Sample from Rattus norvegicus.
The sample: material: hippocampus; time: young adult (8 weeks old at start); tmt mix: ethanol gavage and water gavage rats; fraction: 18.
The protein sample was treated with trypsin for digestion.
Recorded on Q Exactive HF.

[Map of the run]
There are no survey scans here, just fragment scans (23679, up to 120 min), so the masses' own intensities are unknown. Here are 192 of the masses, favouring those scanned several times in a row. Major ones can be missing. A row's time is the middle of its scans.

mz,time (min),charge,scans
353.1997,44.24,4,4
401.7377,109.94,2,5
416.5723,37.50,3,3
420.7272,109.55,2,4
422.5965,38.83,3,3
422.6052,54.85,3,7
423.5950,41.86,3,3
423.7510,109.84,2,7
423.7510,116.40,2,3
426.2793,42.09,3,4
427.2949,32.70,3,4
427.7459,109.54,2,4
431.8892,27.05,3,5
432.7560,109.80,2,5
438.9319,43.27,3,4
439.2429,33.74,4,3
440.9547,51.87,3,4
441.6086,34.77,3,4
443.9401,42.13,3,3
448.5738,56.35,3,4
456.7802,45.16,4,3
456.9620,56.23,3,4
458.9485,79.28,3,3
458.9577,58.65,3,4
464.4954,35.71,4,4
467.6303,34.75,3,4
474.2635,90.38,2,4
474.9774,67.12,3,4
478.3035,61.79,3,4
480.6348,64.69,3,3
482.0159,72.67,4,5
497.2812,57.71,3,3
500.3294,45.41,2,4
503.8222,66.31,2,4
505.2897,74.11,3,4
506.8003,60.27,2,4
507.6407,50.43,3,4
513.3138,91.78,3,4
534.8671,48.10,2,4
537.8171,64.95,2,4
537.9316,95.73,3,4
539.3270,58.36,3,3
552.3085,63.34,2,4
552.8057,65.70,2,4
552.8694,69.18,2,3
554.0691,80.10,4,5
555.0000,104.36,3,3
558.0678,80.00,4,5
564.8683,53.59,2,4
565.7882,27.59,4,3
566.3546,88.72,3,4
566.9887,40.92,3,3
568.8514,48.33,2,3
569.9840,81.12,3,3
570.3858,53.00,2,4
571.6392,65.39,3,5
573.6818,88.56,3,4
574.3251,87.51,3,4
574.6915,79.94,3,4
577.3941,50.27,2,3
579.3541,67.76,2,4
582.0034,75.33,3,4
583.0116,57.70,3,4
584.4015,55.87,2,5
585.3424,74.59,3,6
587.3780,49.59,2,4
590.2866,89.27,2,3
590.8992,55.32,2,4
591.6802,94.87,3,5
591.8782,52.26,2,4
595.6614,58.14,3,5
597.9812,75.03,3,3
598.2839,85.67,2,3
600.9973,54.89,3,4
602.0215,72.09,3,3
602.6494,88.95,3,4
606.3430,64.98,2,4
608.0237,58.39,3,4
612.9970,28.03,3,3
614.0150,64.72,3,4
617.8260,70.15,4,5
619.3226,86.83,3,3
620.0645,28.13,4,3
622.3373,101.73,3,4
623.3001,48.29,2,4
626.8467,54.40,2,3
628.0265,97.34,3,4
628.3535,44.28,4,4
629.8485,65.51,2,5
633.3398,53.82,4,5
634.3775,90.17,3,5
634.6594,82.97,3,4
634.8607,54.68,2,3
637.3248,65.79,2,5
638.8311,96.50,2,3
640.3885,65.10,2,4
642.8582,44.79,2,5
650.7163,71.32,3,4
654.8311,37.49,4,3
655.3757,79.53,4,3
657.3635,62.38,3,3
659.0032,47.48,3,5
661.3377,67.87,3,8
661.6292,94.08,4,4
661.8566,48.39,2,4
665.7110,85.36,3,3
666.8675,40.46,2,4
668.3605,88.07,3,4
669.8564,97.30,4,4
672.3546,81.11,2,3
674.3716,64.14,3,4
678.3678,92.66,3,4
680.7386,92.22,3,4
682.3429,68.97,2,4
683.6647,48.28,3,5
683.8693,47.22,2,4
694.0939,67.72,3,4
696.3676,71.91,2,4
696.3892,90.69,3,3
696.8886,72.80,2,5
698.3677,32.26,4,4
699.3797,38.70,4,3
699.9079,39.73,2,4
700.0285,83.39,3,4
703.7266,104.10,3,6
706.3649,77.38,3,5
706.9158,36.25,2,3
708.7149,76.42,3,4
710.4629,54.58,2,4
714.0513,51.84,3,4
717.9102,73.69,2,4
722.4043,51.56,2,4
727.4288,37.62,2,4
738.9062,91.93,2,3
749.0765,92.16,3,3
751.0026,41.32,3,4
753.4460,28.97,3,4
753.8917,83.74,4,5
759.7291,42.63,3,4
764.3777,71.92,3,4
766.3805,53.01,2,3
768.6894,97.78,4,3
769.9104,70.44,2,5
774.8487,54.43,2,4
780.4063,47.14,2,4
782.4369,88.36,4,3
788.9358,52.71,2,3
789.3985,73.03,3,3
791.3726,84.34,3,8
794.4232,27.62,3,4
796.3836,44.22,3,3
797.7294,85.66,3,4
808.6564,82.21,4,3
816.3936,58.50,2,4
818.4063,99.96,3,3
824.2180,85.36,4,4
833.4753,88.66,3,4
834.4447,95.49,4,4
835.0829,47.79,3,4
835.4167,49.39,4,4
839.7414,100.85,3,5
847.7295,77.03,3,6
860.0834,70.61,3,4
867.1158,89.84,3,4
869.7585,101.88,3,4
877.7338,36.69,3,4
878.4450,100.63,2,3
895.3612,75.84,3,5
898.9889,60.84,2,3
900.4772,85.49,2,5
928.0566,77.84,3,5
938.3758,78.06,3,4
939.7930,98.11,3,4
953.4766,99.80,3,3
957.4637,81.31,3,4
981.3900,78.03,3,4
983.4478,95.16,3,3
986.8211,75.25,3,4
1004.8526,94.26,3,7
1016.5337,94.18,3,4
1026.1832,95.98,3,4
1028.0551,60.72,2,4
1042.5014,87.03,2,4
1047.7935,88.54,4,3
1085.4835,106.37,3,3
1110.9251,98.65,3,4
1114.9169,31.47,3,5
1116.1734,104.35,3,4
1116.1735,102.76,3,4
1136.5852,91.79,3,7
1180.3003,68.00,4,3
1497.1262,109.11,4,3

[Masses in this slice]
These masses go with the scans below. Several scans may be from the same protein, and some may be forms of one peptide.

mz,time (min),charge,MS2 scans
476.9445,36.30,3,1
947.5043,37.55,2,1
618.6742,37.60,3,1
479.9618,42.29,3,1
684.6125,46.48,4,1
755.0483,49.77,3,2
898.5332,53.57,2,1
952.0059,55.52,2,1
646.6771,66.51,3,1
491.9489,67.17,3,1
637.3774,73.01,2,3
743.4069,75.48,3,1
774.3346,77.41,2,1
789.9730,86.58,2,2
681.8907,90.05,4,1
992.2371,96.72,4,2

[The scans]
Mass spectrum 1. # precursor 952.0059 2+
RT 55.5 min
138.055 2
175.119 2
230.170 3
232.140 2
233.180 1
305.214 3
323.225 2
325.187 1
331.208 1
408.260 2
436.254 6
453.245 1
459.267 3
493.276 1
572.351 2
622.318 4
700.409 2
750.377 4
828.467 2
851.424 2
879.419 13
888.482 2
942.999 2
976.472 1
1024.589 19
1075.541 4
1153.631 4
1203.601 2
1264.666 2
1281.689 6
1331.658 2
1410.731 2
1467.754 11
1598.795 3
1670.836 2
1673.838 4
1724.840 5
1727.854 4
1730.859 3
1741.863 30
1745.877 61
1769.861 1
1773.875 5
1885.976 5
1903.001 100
Fragment assignments:
175.119,y1 +R
232.140,y2 +G
331.208,y3 +V
459.267,y5 +GA
572.351,y6 +L
700.409,y7 +Q
828.467,y8 +Q
1024.589,y10 +PV
1153.631,y11 +E
1281.689,y12 +Q
1410.731,y13 +E
1467.754,y14 +G
436.254,b1 +[TMTpro]-M
493.276,b2 +G
622.318,b3 +E
750.377,b4 +Q
879.419,b5 +E
976.472,b6 +P
1075.541,b7 +V
1203.601,b8 +Q
1331.658,b9 +Q
1264.666,y12-NH3
408.260,a1
851.424,a5
942.999,precursor-H2O 2+
1903.001,precursor
325.187,int. PVQ
453.245,int. PVQQ
305.214,tag ion
Likeliest peptide: [TMTpro]-MGEQEPVQQLGAVGR
Match probability: 99%
Source protein: Immunoglobulin superfamily member 1 (Igsf1, Q925N6)

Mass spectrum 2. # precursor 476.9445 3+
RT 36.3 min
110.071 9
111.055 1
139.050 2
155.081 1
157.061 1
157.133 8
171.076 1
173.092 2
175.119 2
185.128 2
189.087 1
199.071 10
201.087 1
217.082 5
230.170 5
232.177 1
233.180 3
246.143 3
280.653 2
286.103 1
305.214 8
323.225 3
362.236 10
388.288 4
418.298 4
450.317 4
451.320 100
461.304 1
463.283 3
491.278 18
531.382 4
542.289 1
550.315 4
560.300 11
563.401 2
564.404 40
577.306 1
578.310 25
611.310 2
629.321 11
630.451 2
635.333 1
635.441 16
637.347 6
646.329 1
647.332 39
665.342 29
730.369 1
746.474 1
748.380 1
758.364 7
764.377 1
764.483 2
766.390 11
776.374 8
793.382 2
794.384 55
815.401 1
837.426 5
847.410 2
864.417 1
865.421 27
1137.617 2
Fragment assignments:
451.320,y1 +K[TMTpro]
564.404,y2 +L
635.441,y3 +A
764.483,y4 +E
362.236,b1 +[TMTpro]-G
491.278,b2 +E
578.310,b3 +S
665.342,b4 +S
794.384,b5 +E
865.421,b6 +A
746.474,y4-H2O
560.300,b3-H2O
647.332,b4-H2O
776.374,b5-H2O
847.410,b6-H2O
463.283,a2
550.315,a3
637.347,a4
766.390,a5
837.426,a6
157.133,int. AL-CO
173.092,int. EA-CO
185.128,int. AL
189.087,int. ES-CO
199.071,int. ES-H2O
201.087,int. EA
217.082,int. ES
305.214,tag ion
Likeliest peptide: [TMTpro]-GESSEALK[TMTpro]
Match probability: 99%
Source protein: Microtubule-associated protein 1A (Map1a, P34926)

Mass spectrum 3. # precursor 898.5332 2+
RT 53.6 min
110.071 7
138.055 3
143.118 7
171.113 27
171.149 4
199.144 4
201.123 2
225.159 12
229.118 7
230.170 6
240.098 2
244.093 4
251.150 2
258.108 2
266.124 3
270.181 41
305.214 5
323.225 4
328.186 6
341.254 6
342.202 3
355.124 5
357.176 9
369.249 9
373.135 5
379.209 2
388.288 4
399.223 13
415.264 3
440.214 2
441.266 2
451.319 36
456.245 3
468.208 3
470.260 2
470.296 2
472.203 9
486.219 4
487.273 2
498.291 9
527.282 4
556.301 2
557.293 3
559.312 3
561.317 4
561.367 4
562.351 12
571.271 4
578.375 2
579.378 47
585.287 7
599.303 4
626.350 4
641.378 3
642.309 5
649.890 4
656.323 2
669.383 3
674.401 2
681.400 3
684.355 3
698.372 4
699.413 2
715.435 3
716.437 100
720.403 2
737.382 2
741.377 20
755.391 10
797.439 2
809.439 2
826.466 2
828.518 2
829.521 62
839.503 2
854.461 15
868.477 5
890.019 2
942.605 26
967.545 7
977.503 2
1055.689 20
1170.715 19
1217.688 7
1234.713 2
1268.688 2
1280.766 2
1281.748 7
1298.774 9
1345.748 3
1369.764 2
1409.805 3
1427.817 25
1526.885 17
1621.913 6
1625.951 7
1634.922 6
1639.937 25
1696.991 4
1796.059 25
Fragment assignments:
451.319,y1 +K[TMTpro]
579.378,y2 +Q
716.437,y3 +H
829.521,y4 +I
942.605,y5 +I
1055.689,y6 +L
1170.715,y7 +D
1298.774,y8 +Q
649.890,y8 2+
1427.817,y9 +E
1526.885,y10 +V
1625.951,y11 +V
1696.991,y12 +A
171.113,b2 +VA
270.181,b3 +V
369.249,b4 +V
498.291,b5 +E
626.350,b6 +Q
741.377,b7 +D
854.461,b8 +L
967.545,b9 +I
1217.688,b11 +IH
1345.748,b12 +Q
561.367,y2-H2O
562.351,y2-NH3
699.413,y3-NH3
1280.766,y8-H2O
1281.748,y8-NH3
641.378,y8-NH3 2+
1409.805,y9-H2O
143.118,a2
341.254,a4
470.296,a5
826.466,a8
890.019,precursor-NH3 2+
1796.059,precursor
171.149,int. VV-CO
199.144,int. VV
201.123,int. VE-CO
229.118,int. VE
240.098,int. EQ-H2O
244.093,int. QD
251.150,int. IH
258.108,int. EQ
266.124,int. HQ
328.186,int. VVE
342.202,int. DLI
355.124,int. EQD-H2O
357.176,int. VEQ
373.135,int. EQD
379.209,int. IHQ
399.223,int. AVVE
456.245,int. VVEQ
470.260,int. QDLI
472.203,int. VEQD
486.219,int. EQDL
110.071,immonium H
305.214,tag ion
Likeliest peptide: VAVVEQDLIIHQK[TMTpro]
Match probability: 99%
Source protein: Microtubule-associated protein 1A (Map1a, P34926)

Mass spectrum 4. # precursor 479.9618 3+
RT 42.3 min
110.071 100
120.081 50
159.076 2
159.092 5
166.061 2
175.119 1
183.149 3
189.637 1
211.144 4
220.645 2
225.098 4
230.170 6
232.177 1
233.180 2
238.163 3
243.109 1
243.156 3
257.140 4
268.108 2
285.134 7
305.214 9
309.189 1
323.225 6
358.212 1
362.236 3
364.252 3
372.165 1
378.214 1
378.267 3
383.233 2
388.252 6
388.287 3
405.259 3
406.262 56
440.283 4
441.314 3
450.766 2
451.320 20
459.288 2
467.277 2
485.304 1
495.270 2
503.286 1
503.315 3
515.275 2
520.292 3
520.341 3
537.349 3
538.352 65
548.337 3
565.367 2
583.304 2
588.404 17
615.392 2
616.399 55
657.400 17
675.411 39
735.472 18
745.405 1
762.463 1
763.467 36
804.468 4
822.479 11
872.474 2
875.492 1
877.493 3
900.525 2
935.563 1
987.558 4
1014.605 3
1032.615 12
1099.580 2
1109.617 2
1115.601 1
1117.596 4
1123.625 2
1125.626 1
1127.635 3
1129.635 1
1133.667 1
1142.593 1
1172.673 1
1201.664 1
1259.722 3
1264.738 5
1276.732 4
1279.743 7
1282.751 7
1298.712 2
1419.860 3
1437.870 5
Fragment assignments:
451.320,y1 +K[TMTpro]
538.352,y2 +S
675.411,y3 +H
822.479,y4 +F
935.563,y5 +L
1032.615,y6 +P
406.262,b1 +[TMTpro]-T
503.315,b2 +P
616.399,b3 +L
763.467,b4 +F
900.525,b5 +H
450.766,b5 2+
987.558,b6 +S
520.341,y2-H2O
657.400,y3-H2O
804.468,y4-H2O
1014.605,y6-H2O
485.304,b2-H2O
378.267,a1
588.404,a3
735.472,a4
1437.870,precursor
183.149,int. PL-CO
211.144,int. PL
225.098,int. HS
257.140,int. FH-CO
285.134,int. FH
358.212,int. PLF
372.165,int. FHS
495.270,int. PLFH
110.071,immonium H
120.081,immonium F
305.214,tag ion
Likeliest peptide: [TMTpro]-TPLFHSK[TMTpro]
Match probability: 99%
Source protein: Semaphorin-7A (Sema7a, A6J4Y5)

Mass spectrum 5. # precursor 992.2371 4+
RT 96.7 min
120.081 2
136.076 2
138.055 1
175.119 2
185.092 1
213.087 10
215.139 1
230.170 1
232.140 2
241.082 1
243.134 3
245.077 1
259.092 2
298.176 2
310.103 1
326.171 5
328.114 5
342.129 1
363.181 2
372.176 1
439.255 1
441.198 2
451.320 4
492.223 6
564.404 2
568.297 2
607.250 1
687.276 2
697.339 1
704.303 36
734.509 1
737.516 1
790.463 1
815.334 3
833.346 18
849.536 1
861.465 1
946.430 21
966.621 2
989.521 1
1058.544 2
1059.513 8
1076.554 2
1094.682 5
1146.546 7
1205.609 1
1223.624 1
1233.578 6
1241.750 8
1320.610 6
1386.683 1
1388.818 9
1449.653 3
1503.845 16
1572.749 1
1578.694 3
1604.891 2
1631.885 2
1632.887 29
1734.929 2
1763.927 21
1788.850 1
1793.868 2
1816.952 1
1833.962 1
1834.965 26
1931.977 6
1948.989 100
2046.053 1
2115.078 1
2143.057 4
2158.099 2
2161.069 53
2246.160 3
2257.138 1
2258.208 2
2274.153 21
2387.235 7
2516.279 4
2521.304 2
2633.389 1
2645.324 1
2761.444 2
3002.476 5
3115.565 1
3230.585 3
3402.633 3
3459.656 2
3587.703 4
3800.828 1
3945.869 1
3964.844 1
Fragment assignments:
175.119,y1 +R
232.140,y2 +G
363.181,y3 +M
492.223,y4 +E
607.250,y5 +N[Deamidated]
704.303,y6 +P
833.346,y7 +E
946.430,y8 +L
1059.513,y9 +L
1146.546,y10 +S
1233.578,y11 +S
1320.610,y12 +S
1449.653,y13 +E
1578.694,y14 +E
737.516,b1 +[TMTpro]-K[TMTpro]
966.621,b3 +TQ
1094.682,b4 +Q
1241.750,b5 +F
1388.818,b6 +F
1503.845,b7 +D
1632.887,b8 +E
1763.927,b9 +M
1834.965,b10 +A
687.276,y6-NH3
815.334,y7-H2O
1816.952,b10-H2O
1931.977,b11-H2O
2257.138,b14-H2O
3002.476,b21-H2O
3115.565,b22-H2O
1793.868,b26-NH3 2+
1604.891,a8
185.092,int. DP-CO
213.087,int. DP
215.139,int. LE-CO
241.082,int. EE-H2O
243.134,int. LE
245.077,int. DE
259.092,int. EE
326.171,int. PDL
328.114,int. DPD
342.129,int. EPN[Deamidated]
372.176,int. LEE
439.255,int. PDLL
441.198,int. DPDL
568.297,int. PDLLE
697.339,int. PDLLEE
120.081,immonium F
Likeliest peptide: [TMTpro]-K[TMTpro]TQQFFDEMADPDLLEESSSLLEPN[Deamidated]EMGR
Match probability: 99%
Source protein: V-type proton ATPase 116 kDa subunit a 1 (Atp6v0a1, P25286)

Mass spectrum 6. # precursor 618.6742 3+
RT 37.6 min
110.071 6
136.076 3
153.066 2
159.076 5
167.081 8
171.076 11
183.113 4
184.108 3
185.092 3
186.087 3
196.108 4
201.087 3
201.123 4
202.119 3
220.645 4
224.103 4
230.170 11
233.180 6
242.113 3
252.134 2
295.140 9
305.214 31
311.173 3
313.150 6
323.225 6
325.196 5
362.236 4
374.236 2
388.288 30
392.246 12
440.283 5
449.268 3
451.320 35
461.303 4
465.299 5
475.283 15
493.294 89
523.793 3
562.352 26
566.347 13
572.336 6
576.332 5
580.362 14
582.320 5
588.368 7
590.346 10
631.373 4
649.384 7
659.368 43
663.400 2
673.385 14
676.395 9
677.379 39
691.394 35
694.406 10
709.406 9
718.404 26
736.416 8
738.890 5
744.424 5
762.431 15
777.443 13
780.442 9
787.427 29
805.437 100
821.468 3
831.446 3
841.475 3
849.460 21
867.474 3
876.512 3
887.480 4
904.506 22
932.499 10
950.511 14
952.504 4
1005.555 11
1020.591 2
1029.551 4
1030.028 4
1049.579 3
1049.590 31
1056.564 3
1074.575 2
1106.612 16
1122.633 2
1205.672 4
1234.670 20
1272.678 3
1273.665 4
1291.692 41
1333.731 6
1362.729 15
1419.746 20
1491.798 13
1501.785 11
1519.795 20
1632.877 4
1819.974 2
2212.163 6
Fragment assignments: -
Likeliest peptide: unknown

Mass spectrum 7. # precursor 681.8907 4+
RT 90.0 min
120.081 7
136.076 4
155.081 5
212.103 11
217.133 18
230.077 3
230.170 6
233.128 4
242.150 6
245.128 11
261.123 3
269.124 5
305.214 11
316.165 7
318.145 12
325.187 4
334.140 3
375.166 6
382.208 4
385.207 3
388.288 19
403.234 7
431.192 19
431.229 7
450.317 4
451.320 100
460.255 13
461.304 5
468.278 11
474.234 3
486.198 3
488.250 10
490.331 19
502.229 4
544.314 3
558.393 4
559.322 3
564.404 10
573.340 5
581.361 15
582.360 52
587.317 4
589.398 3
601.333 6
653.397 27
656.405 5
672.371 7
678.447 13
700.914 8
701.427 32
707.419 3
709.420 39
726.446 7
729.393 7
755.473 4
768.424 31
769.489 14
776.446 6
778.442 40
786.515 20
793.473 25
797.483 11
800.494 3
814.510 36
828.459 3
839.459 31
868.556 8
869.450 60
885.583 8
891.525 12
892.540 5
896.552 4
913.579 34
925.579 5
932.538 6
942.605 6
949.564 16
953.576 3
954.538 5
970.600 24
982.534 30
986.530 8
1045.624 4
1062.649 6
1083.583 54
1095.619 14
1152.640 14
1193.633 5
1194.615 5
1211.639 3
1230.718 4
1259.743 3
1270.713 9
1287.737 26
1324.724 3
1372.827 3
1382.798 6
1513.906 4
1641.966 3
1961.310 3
Fragment assignments:
451.320,y1 +K[TMTpro]
582.360,y2 +M
653.397,y3 +A
768.424,y4 +D
839.459,y5 +A
986.530,y6 +F
1083.583,y7 +P
1211.639,y8 +Q
1324.724,y9 +L
490.331,b2 +K[TMTpro]G
701.427,b4 +PN
814.510,b5 +I
913.579,b6 +V
970.600,b7 +G
1230.718,b9 +PY
1287.737,b10 +G
700.914,b11 2+ +I
1513.906,b12 +L
1641.966,b13 +Q
1193.633,y8-H2O
1194.615,y8-NH3
797.483,b5-NH3
896.552,b6-NH3
953.576,b7-NH3
1270.713,b10-NH3
1382.798,b11-H2O
786.515,a5
885.583,a6
942.605,a7
1259.743,a10
155.081,int. GP
212.103,int. PN
217.133,int. PF-CO
233.128,int. PY-CO
242.150,int. LQ
245.128,int. PF
261.123,int. PY
269.124,int. GPN
316.165,int. PFA
318.145,int. GPY
325.187,int. PNI
334.140,int. FAD
375.166,int. GPYG
382.208,int. GPNI
431.192,int. PFAD
431.229,int. PYGI
502.229,int. PFADA
544.314,int. PYGIL
672.371,int. PYGILQ
120.081,immonium F
136.076,immonium Y
305.214,tag ion
Likeliest peptide: K[TMTpro]GPNIVGPYGILQPFADAMK[TMTpro]
Match probability: 75%
Alternative assignments: [TMTpro]-KGPNIVGPYGILQPFADAMK[TMTpro] (25%)
These differ only in where the modification sits.
Source protein: NADH-ubiquinone oxidoreductase chain 1 (Mt-nd1, P03889)

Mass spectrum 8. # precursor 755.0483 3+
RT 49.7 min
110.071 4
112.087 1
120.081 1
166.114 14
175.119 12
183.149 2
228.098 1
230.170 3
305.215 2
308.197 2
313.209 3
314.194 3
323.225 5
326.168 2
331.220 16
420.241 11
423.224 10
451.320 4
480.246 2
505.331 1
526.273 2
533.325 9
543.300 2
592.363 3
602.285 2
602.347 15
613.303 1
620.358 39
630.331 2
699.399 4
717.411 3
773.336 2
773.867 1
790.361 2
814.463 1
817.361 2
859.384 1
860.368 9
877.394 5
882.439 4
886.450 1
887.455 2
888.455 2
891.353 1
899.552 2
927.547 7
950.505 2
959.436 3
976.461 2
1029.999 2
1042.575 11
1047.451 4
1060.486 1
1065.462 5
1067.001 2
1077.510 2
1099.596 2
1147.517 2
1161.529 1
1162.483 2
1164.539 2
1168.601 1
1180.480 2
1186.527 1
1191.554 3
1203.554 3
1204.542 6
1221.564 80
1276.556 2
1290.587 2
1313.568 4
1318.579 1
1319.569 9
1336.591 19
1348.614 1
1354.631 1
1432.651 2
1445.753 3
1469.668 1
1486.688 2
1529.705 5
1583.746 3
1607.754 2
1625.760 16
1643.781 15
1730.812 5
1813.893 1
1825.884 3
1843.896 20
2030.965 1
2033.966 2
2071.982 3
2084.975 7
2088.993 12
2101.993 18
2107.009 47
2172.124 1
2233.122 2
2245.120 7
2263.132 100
Fragment assignments:
175.119,y1 +R
331.220,y2 +R
166.114,y2 2+
543.300,y4 +PD
630.331,y5 +S
790.361,y6 +C[Carbamidomethyl]
877.394,y7 +S
976.461,y8 +V
1077.510,y9 +T
1164.539,y10 +S
1221.564,y11 +G
1336.591,y12 +N[Deamidated]
773.867,y14 2+ +PL
1643.781,y15 +P
1730.812,y16 +S
1843.896,y17 +L
420.241,b1 +[TMTpro]-D
533.325,b2 +L
620.358,b3 +S
717.411,b4 +P
814.463,b5 +P
927.547,b6 +L
1042.575,b7 +N[Deamidated]
1099.596,b8 +G
313.209,y2-H2O
314.194,y2-NH3
526.273,y4-NH3
613.303,y5-NH3
773.336,y6-NH3
859.384,y7-H2O
860.368,y7-NH3
959.436,y8-NH3
1060.486,y9-NH3
1147.517,y10-NH3
1203.554,y11-H2O
1204.542,y11-NH3
602.285,y11-H2O 2+
1318.579,y12-H2O
1319.569,y12-NH3
1432.651,y13-NH3
1529.705,y14-NH3
1625.760,y15-H2O
1825.884,y17-H2O
602.347,b3-H2O
699.399,b4-H2O
2071.982,b17-NH3
505.331,a2
592.363,a3
899.552,a6
2263.132,precursor
308.197,int. PPL
423.224,int. PPLN[Deamidated]
480.246,int. PPLN[Deamidated]G
112.087,immonium R-NH3
305.215,tag ion
Likeliest peptide: [TMTpro]-DLSPPLN[Deamidated]GSTVSC[Carbamidomethyl]SPDRR
Match probability: 99%
Source protein: Microtubule-associated protein 1A (Map1a, P34926)

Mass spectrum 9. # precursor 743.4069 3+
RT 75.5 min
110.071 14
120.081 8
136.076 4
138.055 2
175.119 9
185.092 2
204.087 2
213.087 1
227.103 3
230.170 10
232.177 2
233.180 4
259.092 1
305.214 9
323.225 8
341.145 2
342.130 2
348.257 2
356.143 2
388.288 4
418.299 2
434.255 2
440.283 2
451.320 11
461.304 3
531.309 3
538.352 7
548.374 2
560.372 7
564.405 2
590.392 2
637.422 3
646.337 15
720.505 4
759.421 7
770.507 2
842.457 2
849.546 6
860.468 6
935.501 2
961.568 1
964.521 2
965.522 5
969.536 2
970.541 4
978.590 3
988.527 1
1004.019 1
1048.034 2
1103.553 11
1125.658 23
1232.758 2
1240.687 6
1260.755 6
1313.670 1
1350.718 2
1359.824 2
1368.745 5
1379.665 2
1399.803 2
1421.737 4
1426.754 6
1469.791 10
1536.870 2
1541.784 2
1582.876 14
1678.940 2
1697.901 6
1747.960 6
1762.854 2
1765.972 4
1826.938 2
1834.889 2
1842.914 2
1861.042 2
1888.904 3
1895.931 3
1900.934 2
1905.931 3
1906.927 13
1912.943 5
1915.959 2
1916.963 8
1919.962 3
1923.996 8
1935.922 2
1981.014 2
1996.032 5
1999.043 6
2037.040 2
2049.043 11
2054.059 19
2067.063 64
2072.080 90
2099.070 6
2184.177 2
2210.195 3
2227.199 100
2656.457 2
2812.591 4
Fragment assignments:
175.119,y1 +R
720.505,y3 +LK[TMTpro]
849.546,y4 +E
978.590,y5 +E
1125.658,y6 +F
1240.687,y7 +D
1368.745,y8 +Q
1469.791,y9 +T
1582.876,y10 +L
1697.901,y11 +D
1826.938,y12 +E
531.309,b2 +[TMTpro]-PE
646.337,b3 +D
759.421,b4 +L
860.468,b5 +T
988.527,b6 +Q
1103.553,b7 +D
1379.665,b9 +FE
590.392,y2-NH3
961.568,y5-NH3
842.457,b5-H2O
120.081,immonium F
305.214,tag ion
Likeliest peptide: [TMTpro]-PEDLTQDFEELK[TMTpro]R
Match probability: 99%
Source protein: Microtubule-associated protein 1A (Map1a, P34926)

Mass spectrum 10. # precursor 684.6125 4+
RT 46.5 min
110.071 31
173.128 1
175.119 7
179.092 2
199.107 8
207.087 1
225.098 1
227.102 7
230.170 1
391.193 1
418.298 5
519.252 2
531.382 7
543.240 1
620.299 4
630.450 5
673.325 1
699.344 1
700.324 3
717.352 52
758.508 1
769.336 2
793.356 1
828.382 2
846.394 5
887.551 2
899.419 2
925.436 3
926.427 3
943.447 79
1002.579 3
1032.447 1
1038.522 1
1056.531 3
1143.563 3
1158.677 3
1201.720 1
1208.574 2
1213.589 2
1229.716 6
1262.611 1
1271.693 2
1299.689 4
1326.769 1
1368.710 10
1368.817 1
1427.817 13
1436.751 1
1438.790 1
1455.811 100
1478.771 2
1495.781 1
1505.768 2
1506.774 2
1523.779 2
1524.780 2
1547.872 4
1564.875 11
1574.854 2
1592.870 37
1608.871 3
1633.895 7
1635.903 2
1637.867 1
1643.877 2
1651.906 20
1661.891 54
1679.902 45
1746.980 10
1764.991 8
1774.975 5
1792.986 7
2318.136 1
Fragment assignments:
175.119,y1 +R
391.193,y3 +TD
519.252,y4 +Q
620.299,y5 +T
717.352,y6 +P
846.394,y7 +E
943.447,y8 +P
1056.531,y9 +I
1143.563,y10 +S
2318.136,y20
418.298,b1 +[TMTpro]-I
531.382,b2 +L
630.450,b3 +V
758.508,b4 +Q
887.551,b5 +E
1002.579,b6 +D
1158.677,b7 +R
1229.716,b8 +A
1326.769,b9 +P
1455.811,b10 +E
1592.870,b11 +H
1679.902,b12 +S
1792.986,b13 +I
699.344,y6-H2O
700.324,y6-NH3
828.382,y7-H2O
925.436,y8-H2O
926.427,y8-NH3
1038.522,y9-H2O
1262.611,y11-H2O
1438.790,b10-NH3
1574.854,b11-H2O
1661.891,b12-H2O
1774.975,b13-H2O
1201.720,a8
1427.817,a10
1564.875,a11
1651.906,a12
1764.991,a13
199.107,int. PT
207.087,int. HS-H2O
225.098,int. HS
227.102,int. PE
543.240,int. PTQTD
110.071,immonium H
Likeliest peptide: [TMTpro]-ILVQEDRAPEHSIPEPTQTDR
Match probability: 99%
Source protein: Microtubule-associated protein 1A (Map1a, P34926)

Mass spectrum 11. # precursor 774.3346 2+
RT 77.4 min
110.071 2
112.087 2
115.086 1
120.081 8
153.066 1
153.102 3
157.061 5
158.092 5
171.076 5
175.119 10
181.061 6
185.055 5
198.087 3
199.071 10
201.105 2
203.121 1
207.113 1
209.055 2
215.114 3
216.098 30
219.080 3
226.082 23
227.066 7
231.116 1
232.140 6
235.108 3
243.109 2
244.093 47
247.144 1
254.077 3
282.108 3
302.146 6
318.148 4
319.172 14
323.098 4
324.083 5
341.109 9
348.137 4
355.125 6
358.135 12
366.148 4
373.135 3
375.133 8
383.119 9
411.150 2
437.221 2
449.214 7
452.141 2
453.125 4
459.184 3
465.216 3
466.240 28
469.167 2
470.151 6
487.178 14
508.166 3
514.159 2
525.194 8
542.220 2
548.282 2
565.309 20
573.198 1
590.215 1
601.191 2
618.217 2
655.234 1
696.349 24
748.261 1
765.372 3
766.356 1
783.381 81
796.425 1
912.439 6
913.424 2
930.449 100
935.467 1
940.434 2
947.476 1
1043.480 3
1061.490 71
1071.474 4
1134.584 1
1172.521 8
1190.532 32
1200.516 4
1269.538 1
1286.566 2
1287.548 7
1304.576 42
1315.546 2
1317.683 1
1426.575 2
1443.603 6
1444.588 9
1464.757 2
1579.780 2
Fragment assignments:
175.119,y1 +R
232.140,y2 +G
319.172,y3 +S
466.240,y4 +F
565.309,y5 +V
696.349,y6 +M
783.381,y7 +S
930.449,y8 +F
1061.490,y9 +M
1190.532,y10 +E
1304.576,y11 +N
244.093,b2 +NE
358.135,b3 +N
487.178,b4 +E
618.217,b5 +M
158.092,y1-NH3
215.114,y2-NH3
302.146,y3-NH3
449.214,y4-NH3
548.282,y5-NH3
765.372,y7-H2O
766.356,y7-NH3
912.439,y8-H2O
913.424,y8-NH3
1043.480,y9-H2O
1172.521,y10-H2O
1286.566,y11-H2O
1287.548,y11-NH3
226.082,b2-H2O
227.066,b2-NH3
341.109,b3-NH3
469.167,b4-H2O
470.151,b4-NH3
601.191,b5-NH3
748.261,b6-NH3
216.098,a2
459.184,a4
203.121,int. MV-CO
207.113,int. FS-CO
219.080,int. SM
231.116,int. MV
235.108,int. FS
247.144,int. VF
318.148,int. SMV
348.137,int. MFS-H2O
355.125,int. ENE-H2O
366.148,int. MFS
373.135,int. ENE
375.133,int. NEM
465.216,int. FSMV
112.087,immonium R-NH3
120.081,immonium F
Likeliest peptide: NENEMFSMVFSGR
Match probability: 99%
Source protein: V-type proton ATPase 116 kDa subunit a 1 (Atp6v0a1, P25286)

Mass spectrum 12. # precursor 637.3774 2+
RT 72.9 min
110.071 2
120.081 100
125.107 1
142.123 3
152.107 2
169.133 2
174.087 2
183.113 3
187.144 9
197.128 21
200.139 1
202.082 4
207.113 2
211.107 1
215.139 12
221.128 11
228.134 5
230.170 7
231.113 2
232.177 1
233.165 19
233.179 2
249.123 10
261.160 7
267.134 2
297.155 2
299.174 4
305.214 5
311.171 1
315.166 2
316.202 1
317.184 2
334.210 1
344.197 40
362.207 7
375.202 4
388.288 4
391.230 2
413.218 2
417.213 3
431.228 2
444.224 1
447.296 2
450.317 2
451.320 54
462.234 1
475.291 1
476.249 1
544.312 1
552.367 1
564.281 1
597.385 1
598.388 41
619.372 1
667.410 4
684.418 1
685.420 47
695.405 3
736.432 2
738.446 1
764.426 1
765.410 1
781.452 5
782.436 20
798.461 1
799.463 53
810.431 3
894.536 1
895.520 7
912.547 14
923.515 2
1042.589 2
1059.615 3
Fragment assignments:
451.320,y1 +K[TMTpro]
598.388,y2 +F
685.420,y3 +S
799.463,y4 +N
912.547,y5 +L
1059.615,y6 +F
215.139,b2 +LT
362.207,b3 +F
475.291,b4 +L
667.410,y3-H2O
781.452,y4-H2O
782.436,y4-NH3
391.230,y4-H2O 2+
894.536,y5-H2O
895.520,y5-NH3
1042.589,y6-NH3
197.128,b2-H2O
344.197,b3-H2O
187.144,a2
334.210,a3
447.296,a4
174.087,int. NS-CO
200.139,int. LN-CO
202.082,int. NS
221.128,int. TF-CO
228.134,int. LN
231.113,int. TF-H2O
233.165,int. FL-CO
249.123,int. TF
261.160,int. FL
297.155,int. LNS-H2O
315.166,int. LNS
375.202,int. FLN
462.234,int. FLNS
476.249,int. TFLN
120.081,immonium F
305.214,tag ion
Likeliest peptide: LTFLNSFK[TMTpro]
Match probability: 99%
Source protein: V-type proton ATPase 116 kDa subunit a 1 (Atp6v0a1, P25286)

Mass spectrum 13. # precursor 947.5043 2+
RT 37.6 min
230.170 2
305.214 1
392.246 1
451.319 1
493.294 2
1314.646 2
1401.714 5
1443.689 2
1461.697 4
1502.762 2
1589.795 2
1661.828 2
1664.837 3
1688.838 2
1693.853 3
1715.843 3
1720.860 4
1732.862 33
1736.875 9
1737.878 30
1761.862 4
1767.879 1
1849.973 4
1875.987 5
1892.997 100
Fragment assignments:
451.319,y1 +K[TMTpro]
1401.714,y10
1502.762,y11 +T
392.246,b1 +[TMTpro]-S
493.294,b2 +T
1314.646,b10
1443.689,b11 +E
305.214,tag ion
Likeliest peptide: [TMTpro]-STPSQVTSAEEK[TMTpro] with a sodium ion in place of a proton (+21.982 Da); the site is not settled
Match probability: 40%
Source protein: Microtubule-associated protein 1A (Map1a, P34926), if the peptide is right

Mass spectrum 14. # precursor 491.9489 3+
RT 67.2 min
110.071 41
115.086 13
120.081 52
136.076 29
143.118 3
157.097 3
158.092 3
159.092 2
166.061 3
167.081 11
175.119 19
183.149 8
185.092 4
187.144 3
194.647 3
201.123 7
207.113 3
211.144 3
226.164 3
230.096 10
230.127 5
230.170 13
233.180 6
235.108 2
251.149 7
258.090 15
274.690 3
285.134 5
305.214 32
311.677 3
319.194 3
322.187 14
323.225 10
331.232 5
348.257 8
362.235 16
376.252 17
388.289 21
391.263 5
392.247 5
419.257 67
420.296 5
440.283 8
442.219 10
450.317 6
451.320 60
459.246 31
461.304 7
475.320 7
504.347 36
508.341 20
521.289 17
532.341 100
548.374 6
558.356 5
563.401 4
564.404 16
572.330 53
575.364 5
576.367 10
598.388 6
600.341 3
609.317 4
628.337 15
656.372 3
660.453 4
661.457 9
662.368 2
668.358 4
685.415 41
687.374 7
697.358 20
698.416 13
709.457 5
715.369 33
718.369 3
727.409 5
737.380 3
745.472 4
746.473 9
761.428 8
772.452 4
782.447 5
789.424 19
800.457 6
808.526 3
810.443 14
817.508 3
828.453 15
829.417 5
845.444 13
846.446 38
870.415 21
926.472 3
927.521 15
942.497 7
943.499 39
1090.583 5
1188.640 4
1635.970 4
Fragment assignments:
175.119,y1 +R
322.187,y2 +F
459.246,y3 +H
230.127,y3 2+
572.330,y4 +L
685.415,y5 +I
845.444,y6 +C[Carbamidomethyl]
942.497,y7 +P
362.235,b1 +[TMTpro]-G
419.257,b2 +G
532.341,b3 +L
789.424,b5 +PC[Carbamidomethyl]
158.092,y1-NH3
442.219,y3-NH3
391.263,a2
504.347,a3
761.428,a5
183.149,int. LP-CO
211.144,int. LP
230.096,int. PC[Carbamidomethyl]-CO
251.149,int. LH
258.090,int. PC[Carbamidomethyl]
285.134,int. HF
110.071,immonium H
120.081,immonium F
305.214,tag ion
Likeliest peptide: [TMTpro]-GGLPC[Carbamidomethyl]ILHFR
Match probability: 99%
Source protein: protein-tyrosine-phosphatase (Ptpn3, A0ABK0L0K4)

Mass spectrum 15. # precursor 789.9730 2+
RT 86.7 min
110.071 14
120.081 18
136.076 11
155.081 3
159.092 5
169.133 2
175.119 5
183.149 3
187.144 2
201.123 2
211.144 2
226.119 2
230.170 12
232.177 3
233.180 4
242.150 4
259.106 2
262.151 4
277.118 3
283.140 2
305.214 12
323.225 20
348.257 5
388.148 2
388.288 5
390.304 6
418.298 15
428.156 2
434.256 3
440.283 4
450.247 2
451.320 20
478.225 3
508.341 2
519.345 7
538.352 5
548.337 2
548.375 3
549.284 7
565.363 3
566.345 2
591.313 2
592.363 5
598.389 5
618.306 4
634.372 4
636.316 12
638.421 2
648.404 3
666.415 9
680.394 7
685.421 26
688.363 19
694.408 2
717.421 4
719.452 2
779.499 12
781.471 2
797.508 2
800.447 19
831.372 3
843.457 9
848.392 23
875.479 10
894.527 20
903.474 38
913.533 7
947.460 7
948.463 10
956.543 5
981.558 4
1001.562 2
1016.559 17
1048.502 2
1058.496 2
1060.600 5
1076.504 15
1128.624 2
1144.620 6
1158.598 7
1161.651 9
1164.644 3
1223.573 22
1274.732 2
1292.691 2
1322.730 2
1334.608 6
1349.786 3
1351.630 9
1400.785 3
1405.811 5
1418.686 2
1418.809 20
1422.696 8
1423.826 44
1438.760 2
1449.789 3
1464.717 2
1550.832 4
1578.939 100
Compared with scan 12, this peptide measures about 305.19 Da heavier. Shared peaks include that scan's y1, y2 and y3.
Fragment assignments:
451.320,y1 +K[TMTpro]
598.389,y2 +F
685.421,y3 +S
800.447,y4 +N[Deamidated]
913.533,y5 +L
1060.600,y6 +F
1161.651,y7 +T
418.298,b1 +[TMTpro]-L
519.345,b2 +T
666.415,b3 +F
779.499,b4 +L
894.527,b5 +N[Deamidated]
981.558,b6 +S
1128.624,b7 +F
1144.620,y7-NH3
648.404,b3-H2O
390.304,a1
638.421,a3
1578.939,precursor
120.081,immonium F
305.214,tag ion
Likeliest peptide: [TMTpro]-LTFLN[Deamidated]SFK[TMTpro]
Match probability: 99%
Source protein: V-type proton ATPase 116 kDa subunit a 1 (Atp6v0a1, P25286)

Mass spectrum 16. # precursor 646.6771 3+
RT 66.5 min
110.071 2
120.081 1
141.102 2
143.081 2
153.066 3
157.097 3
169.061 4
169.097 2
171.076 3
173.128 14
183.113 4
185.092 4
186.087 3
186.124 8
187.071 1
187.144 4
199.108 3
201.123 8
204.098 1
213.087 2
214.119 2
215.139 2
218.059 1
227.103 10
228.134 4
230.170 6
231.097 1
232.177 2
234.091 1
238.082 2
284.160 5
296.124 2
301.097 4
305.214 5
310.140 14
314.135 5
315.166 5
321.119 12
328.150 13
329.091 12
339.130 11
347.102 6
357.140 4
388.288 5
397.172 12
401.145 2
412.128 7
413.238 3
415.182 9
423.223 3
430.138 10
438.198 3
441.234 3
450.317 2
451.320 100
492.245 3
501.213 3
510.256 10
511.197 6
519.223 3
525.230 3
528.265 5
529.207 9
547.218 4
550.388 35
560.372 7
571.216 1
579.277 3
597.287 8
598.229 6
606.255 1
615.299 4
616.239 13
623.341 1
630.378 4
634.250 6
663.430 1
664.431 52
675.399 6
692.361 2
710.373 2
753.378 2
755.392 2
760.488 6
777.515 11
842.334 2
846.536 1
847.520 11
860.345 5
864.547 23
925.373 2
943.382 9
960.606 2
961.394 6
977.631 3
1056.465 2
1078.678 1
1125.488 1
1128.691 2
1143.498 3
Fragment assignments:
451.320,y1 +K[TMTpro]
550.388,y2 +V
664.431,y3 +N
777.515,y4 +L
864.547,y5 +S
977.631,y6 +I
1078.678,y7 +T
187.071,b2 +EG
347.102,b3 +C[Carbamidomethyl]
547.218,b5 +TV
634.250,b6 +S
860.345,b8 +PE
961.394,b9 +T
760.488,y4-NH3
846.536,y5-H2O
847.520,y5-NH3
960.606,y6-NH3
169.061,b2-H2O
329.091,b3-H2O
430.138,b4-H2O
529.207,b5-H2O
616.239,b6-H2O
842.334,b8-H2O
943.382,b9-H2O
1056.465,b10-H2O
1143.498,b11-H2O
519.223,a5
606.255,a6
157.097,int. SP-CO
173.128,int. TV-CO
183.113,int. TV-H2O
185.092,int. SP
186.124,int. NV-CO
187.144,int. TI-CO
199.108,int. PE-CO
201.123,int. TV
213.087,int. ET-H2O
214.119,int. NV
215.139,int. TI
218.059,int. GC[Carbamidomethyl]
227.103,int. PE
228.134,int. LN
231.097,int. ET
284.160,int. VSP
296.124,int. SPE-H2O
310.140,int. PET-H2O
314.135,int. SPE
315.166,int. SLN
328.150,int. PET
415.182,int. SPET
441.234,int. PETI
528.265,int. PETIS
305.214,tag ion
Likeliest peptide: EGC[Carbamidomethyl]TVSPETISLNVK[TMTpro]
Match probability: 99%
Source protein: Dynamin-like GTPase OPA1, mitochondrial (Opa1, Q2TA68)

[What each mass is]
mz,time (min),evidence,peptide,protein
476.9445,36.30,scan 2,[TMTpro]-GESSEALK[TMTpro],Map1a
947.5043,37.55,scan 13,[TMTpro]-STPSQVTSAEEK[TMTpro] with a sodium ion in place of a proton (+21.982 Da) (unlocalised) (only a guess),"Map1a, if the peptide is right"
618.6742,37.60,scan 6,unassigned,-
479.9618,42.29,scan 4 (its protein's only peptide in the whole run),[TMTpro]-TPLFHSK[TMTpro],Sema7a (rests on one peptide)
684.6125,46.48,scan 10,[TMTpro]-ILVQEDRAPEHSIPEPTQTDR,Map1a
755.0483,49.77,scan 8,[TMTpro]-DLSPPLN[Deamidated]GSTVSC[Carbamidomethyl]SPDRR,Map1a
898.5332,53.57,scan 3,VAVVEQDLIIHQK[TMTpro],Map1a
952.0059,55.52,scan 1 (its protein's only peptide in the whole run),[TMTpro]-MGEQEPVQQLGAVGR,Igsf1 (rests on one peptide)
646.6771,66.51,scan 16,EGC[Carbamidomethyl]TVSPETISLNVK[TMTpro],Opa1
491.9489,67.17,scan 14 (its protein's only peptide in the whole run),[TMTpro]-GGLPC[Carbamidomethyl]ILHFR,Ptpn3 (rests on one peptide)
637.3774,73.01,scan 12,LTFLNSFK[TMTpro],Atp6v0a1
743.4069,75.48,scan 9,[TMTpro]-PEDLTQDFEELK[TMTpro]R,Map1a
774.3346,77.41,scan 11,NENEMFSMVFSGR,Atp6v0a1
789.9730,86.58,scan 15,[TMTpro]-LTFLN[Deamidated]SFK[TMTpro],Atp6v0a1
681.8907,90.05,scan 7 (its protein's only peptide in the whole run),K[TMTpro]GPNIVGPYGILQPFADAMK[TMTpro] (site uncertain),Mt-nd1 (rests on one peptide)
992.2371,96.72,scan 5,[TMTpro]-K[TMTpro]TQQFFDEMADPDLLEESSSLLEPN[Deamidated]EMGR,Atp6v0a1

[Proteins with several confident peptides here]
- Scans 2, 3, 8, 9 and 10: 5 peptides of Microtubule-associated protein 1A (Map1a, P34926). These scans cover residues 382-389, 528-540, 1346-1358, 1467-1487 and 2041-2058 of its 2774 residues. Scan 13 may belong here too.
- Scans 5, 11, 12 and 15: 3 peptides of V-type proton ATPase 116 kDa subunit a 1 (Atp6v0a1, P25286). These scans cover residues 134-162, 435-447 and 530-537 of its 838 residues.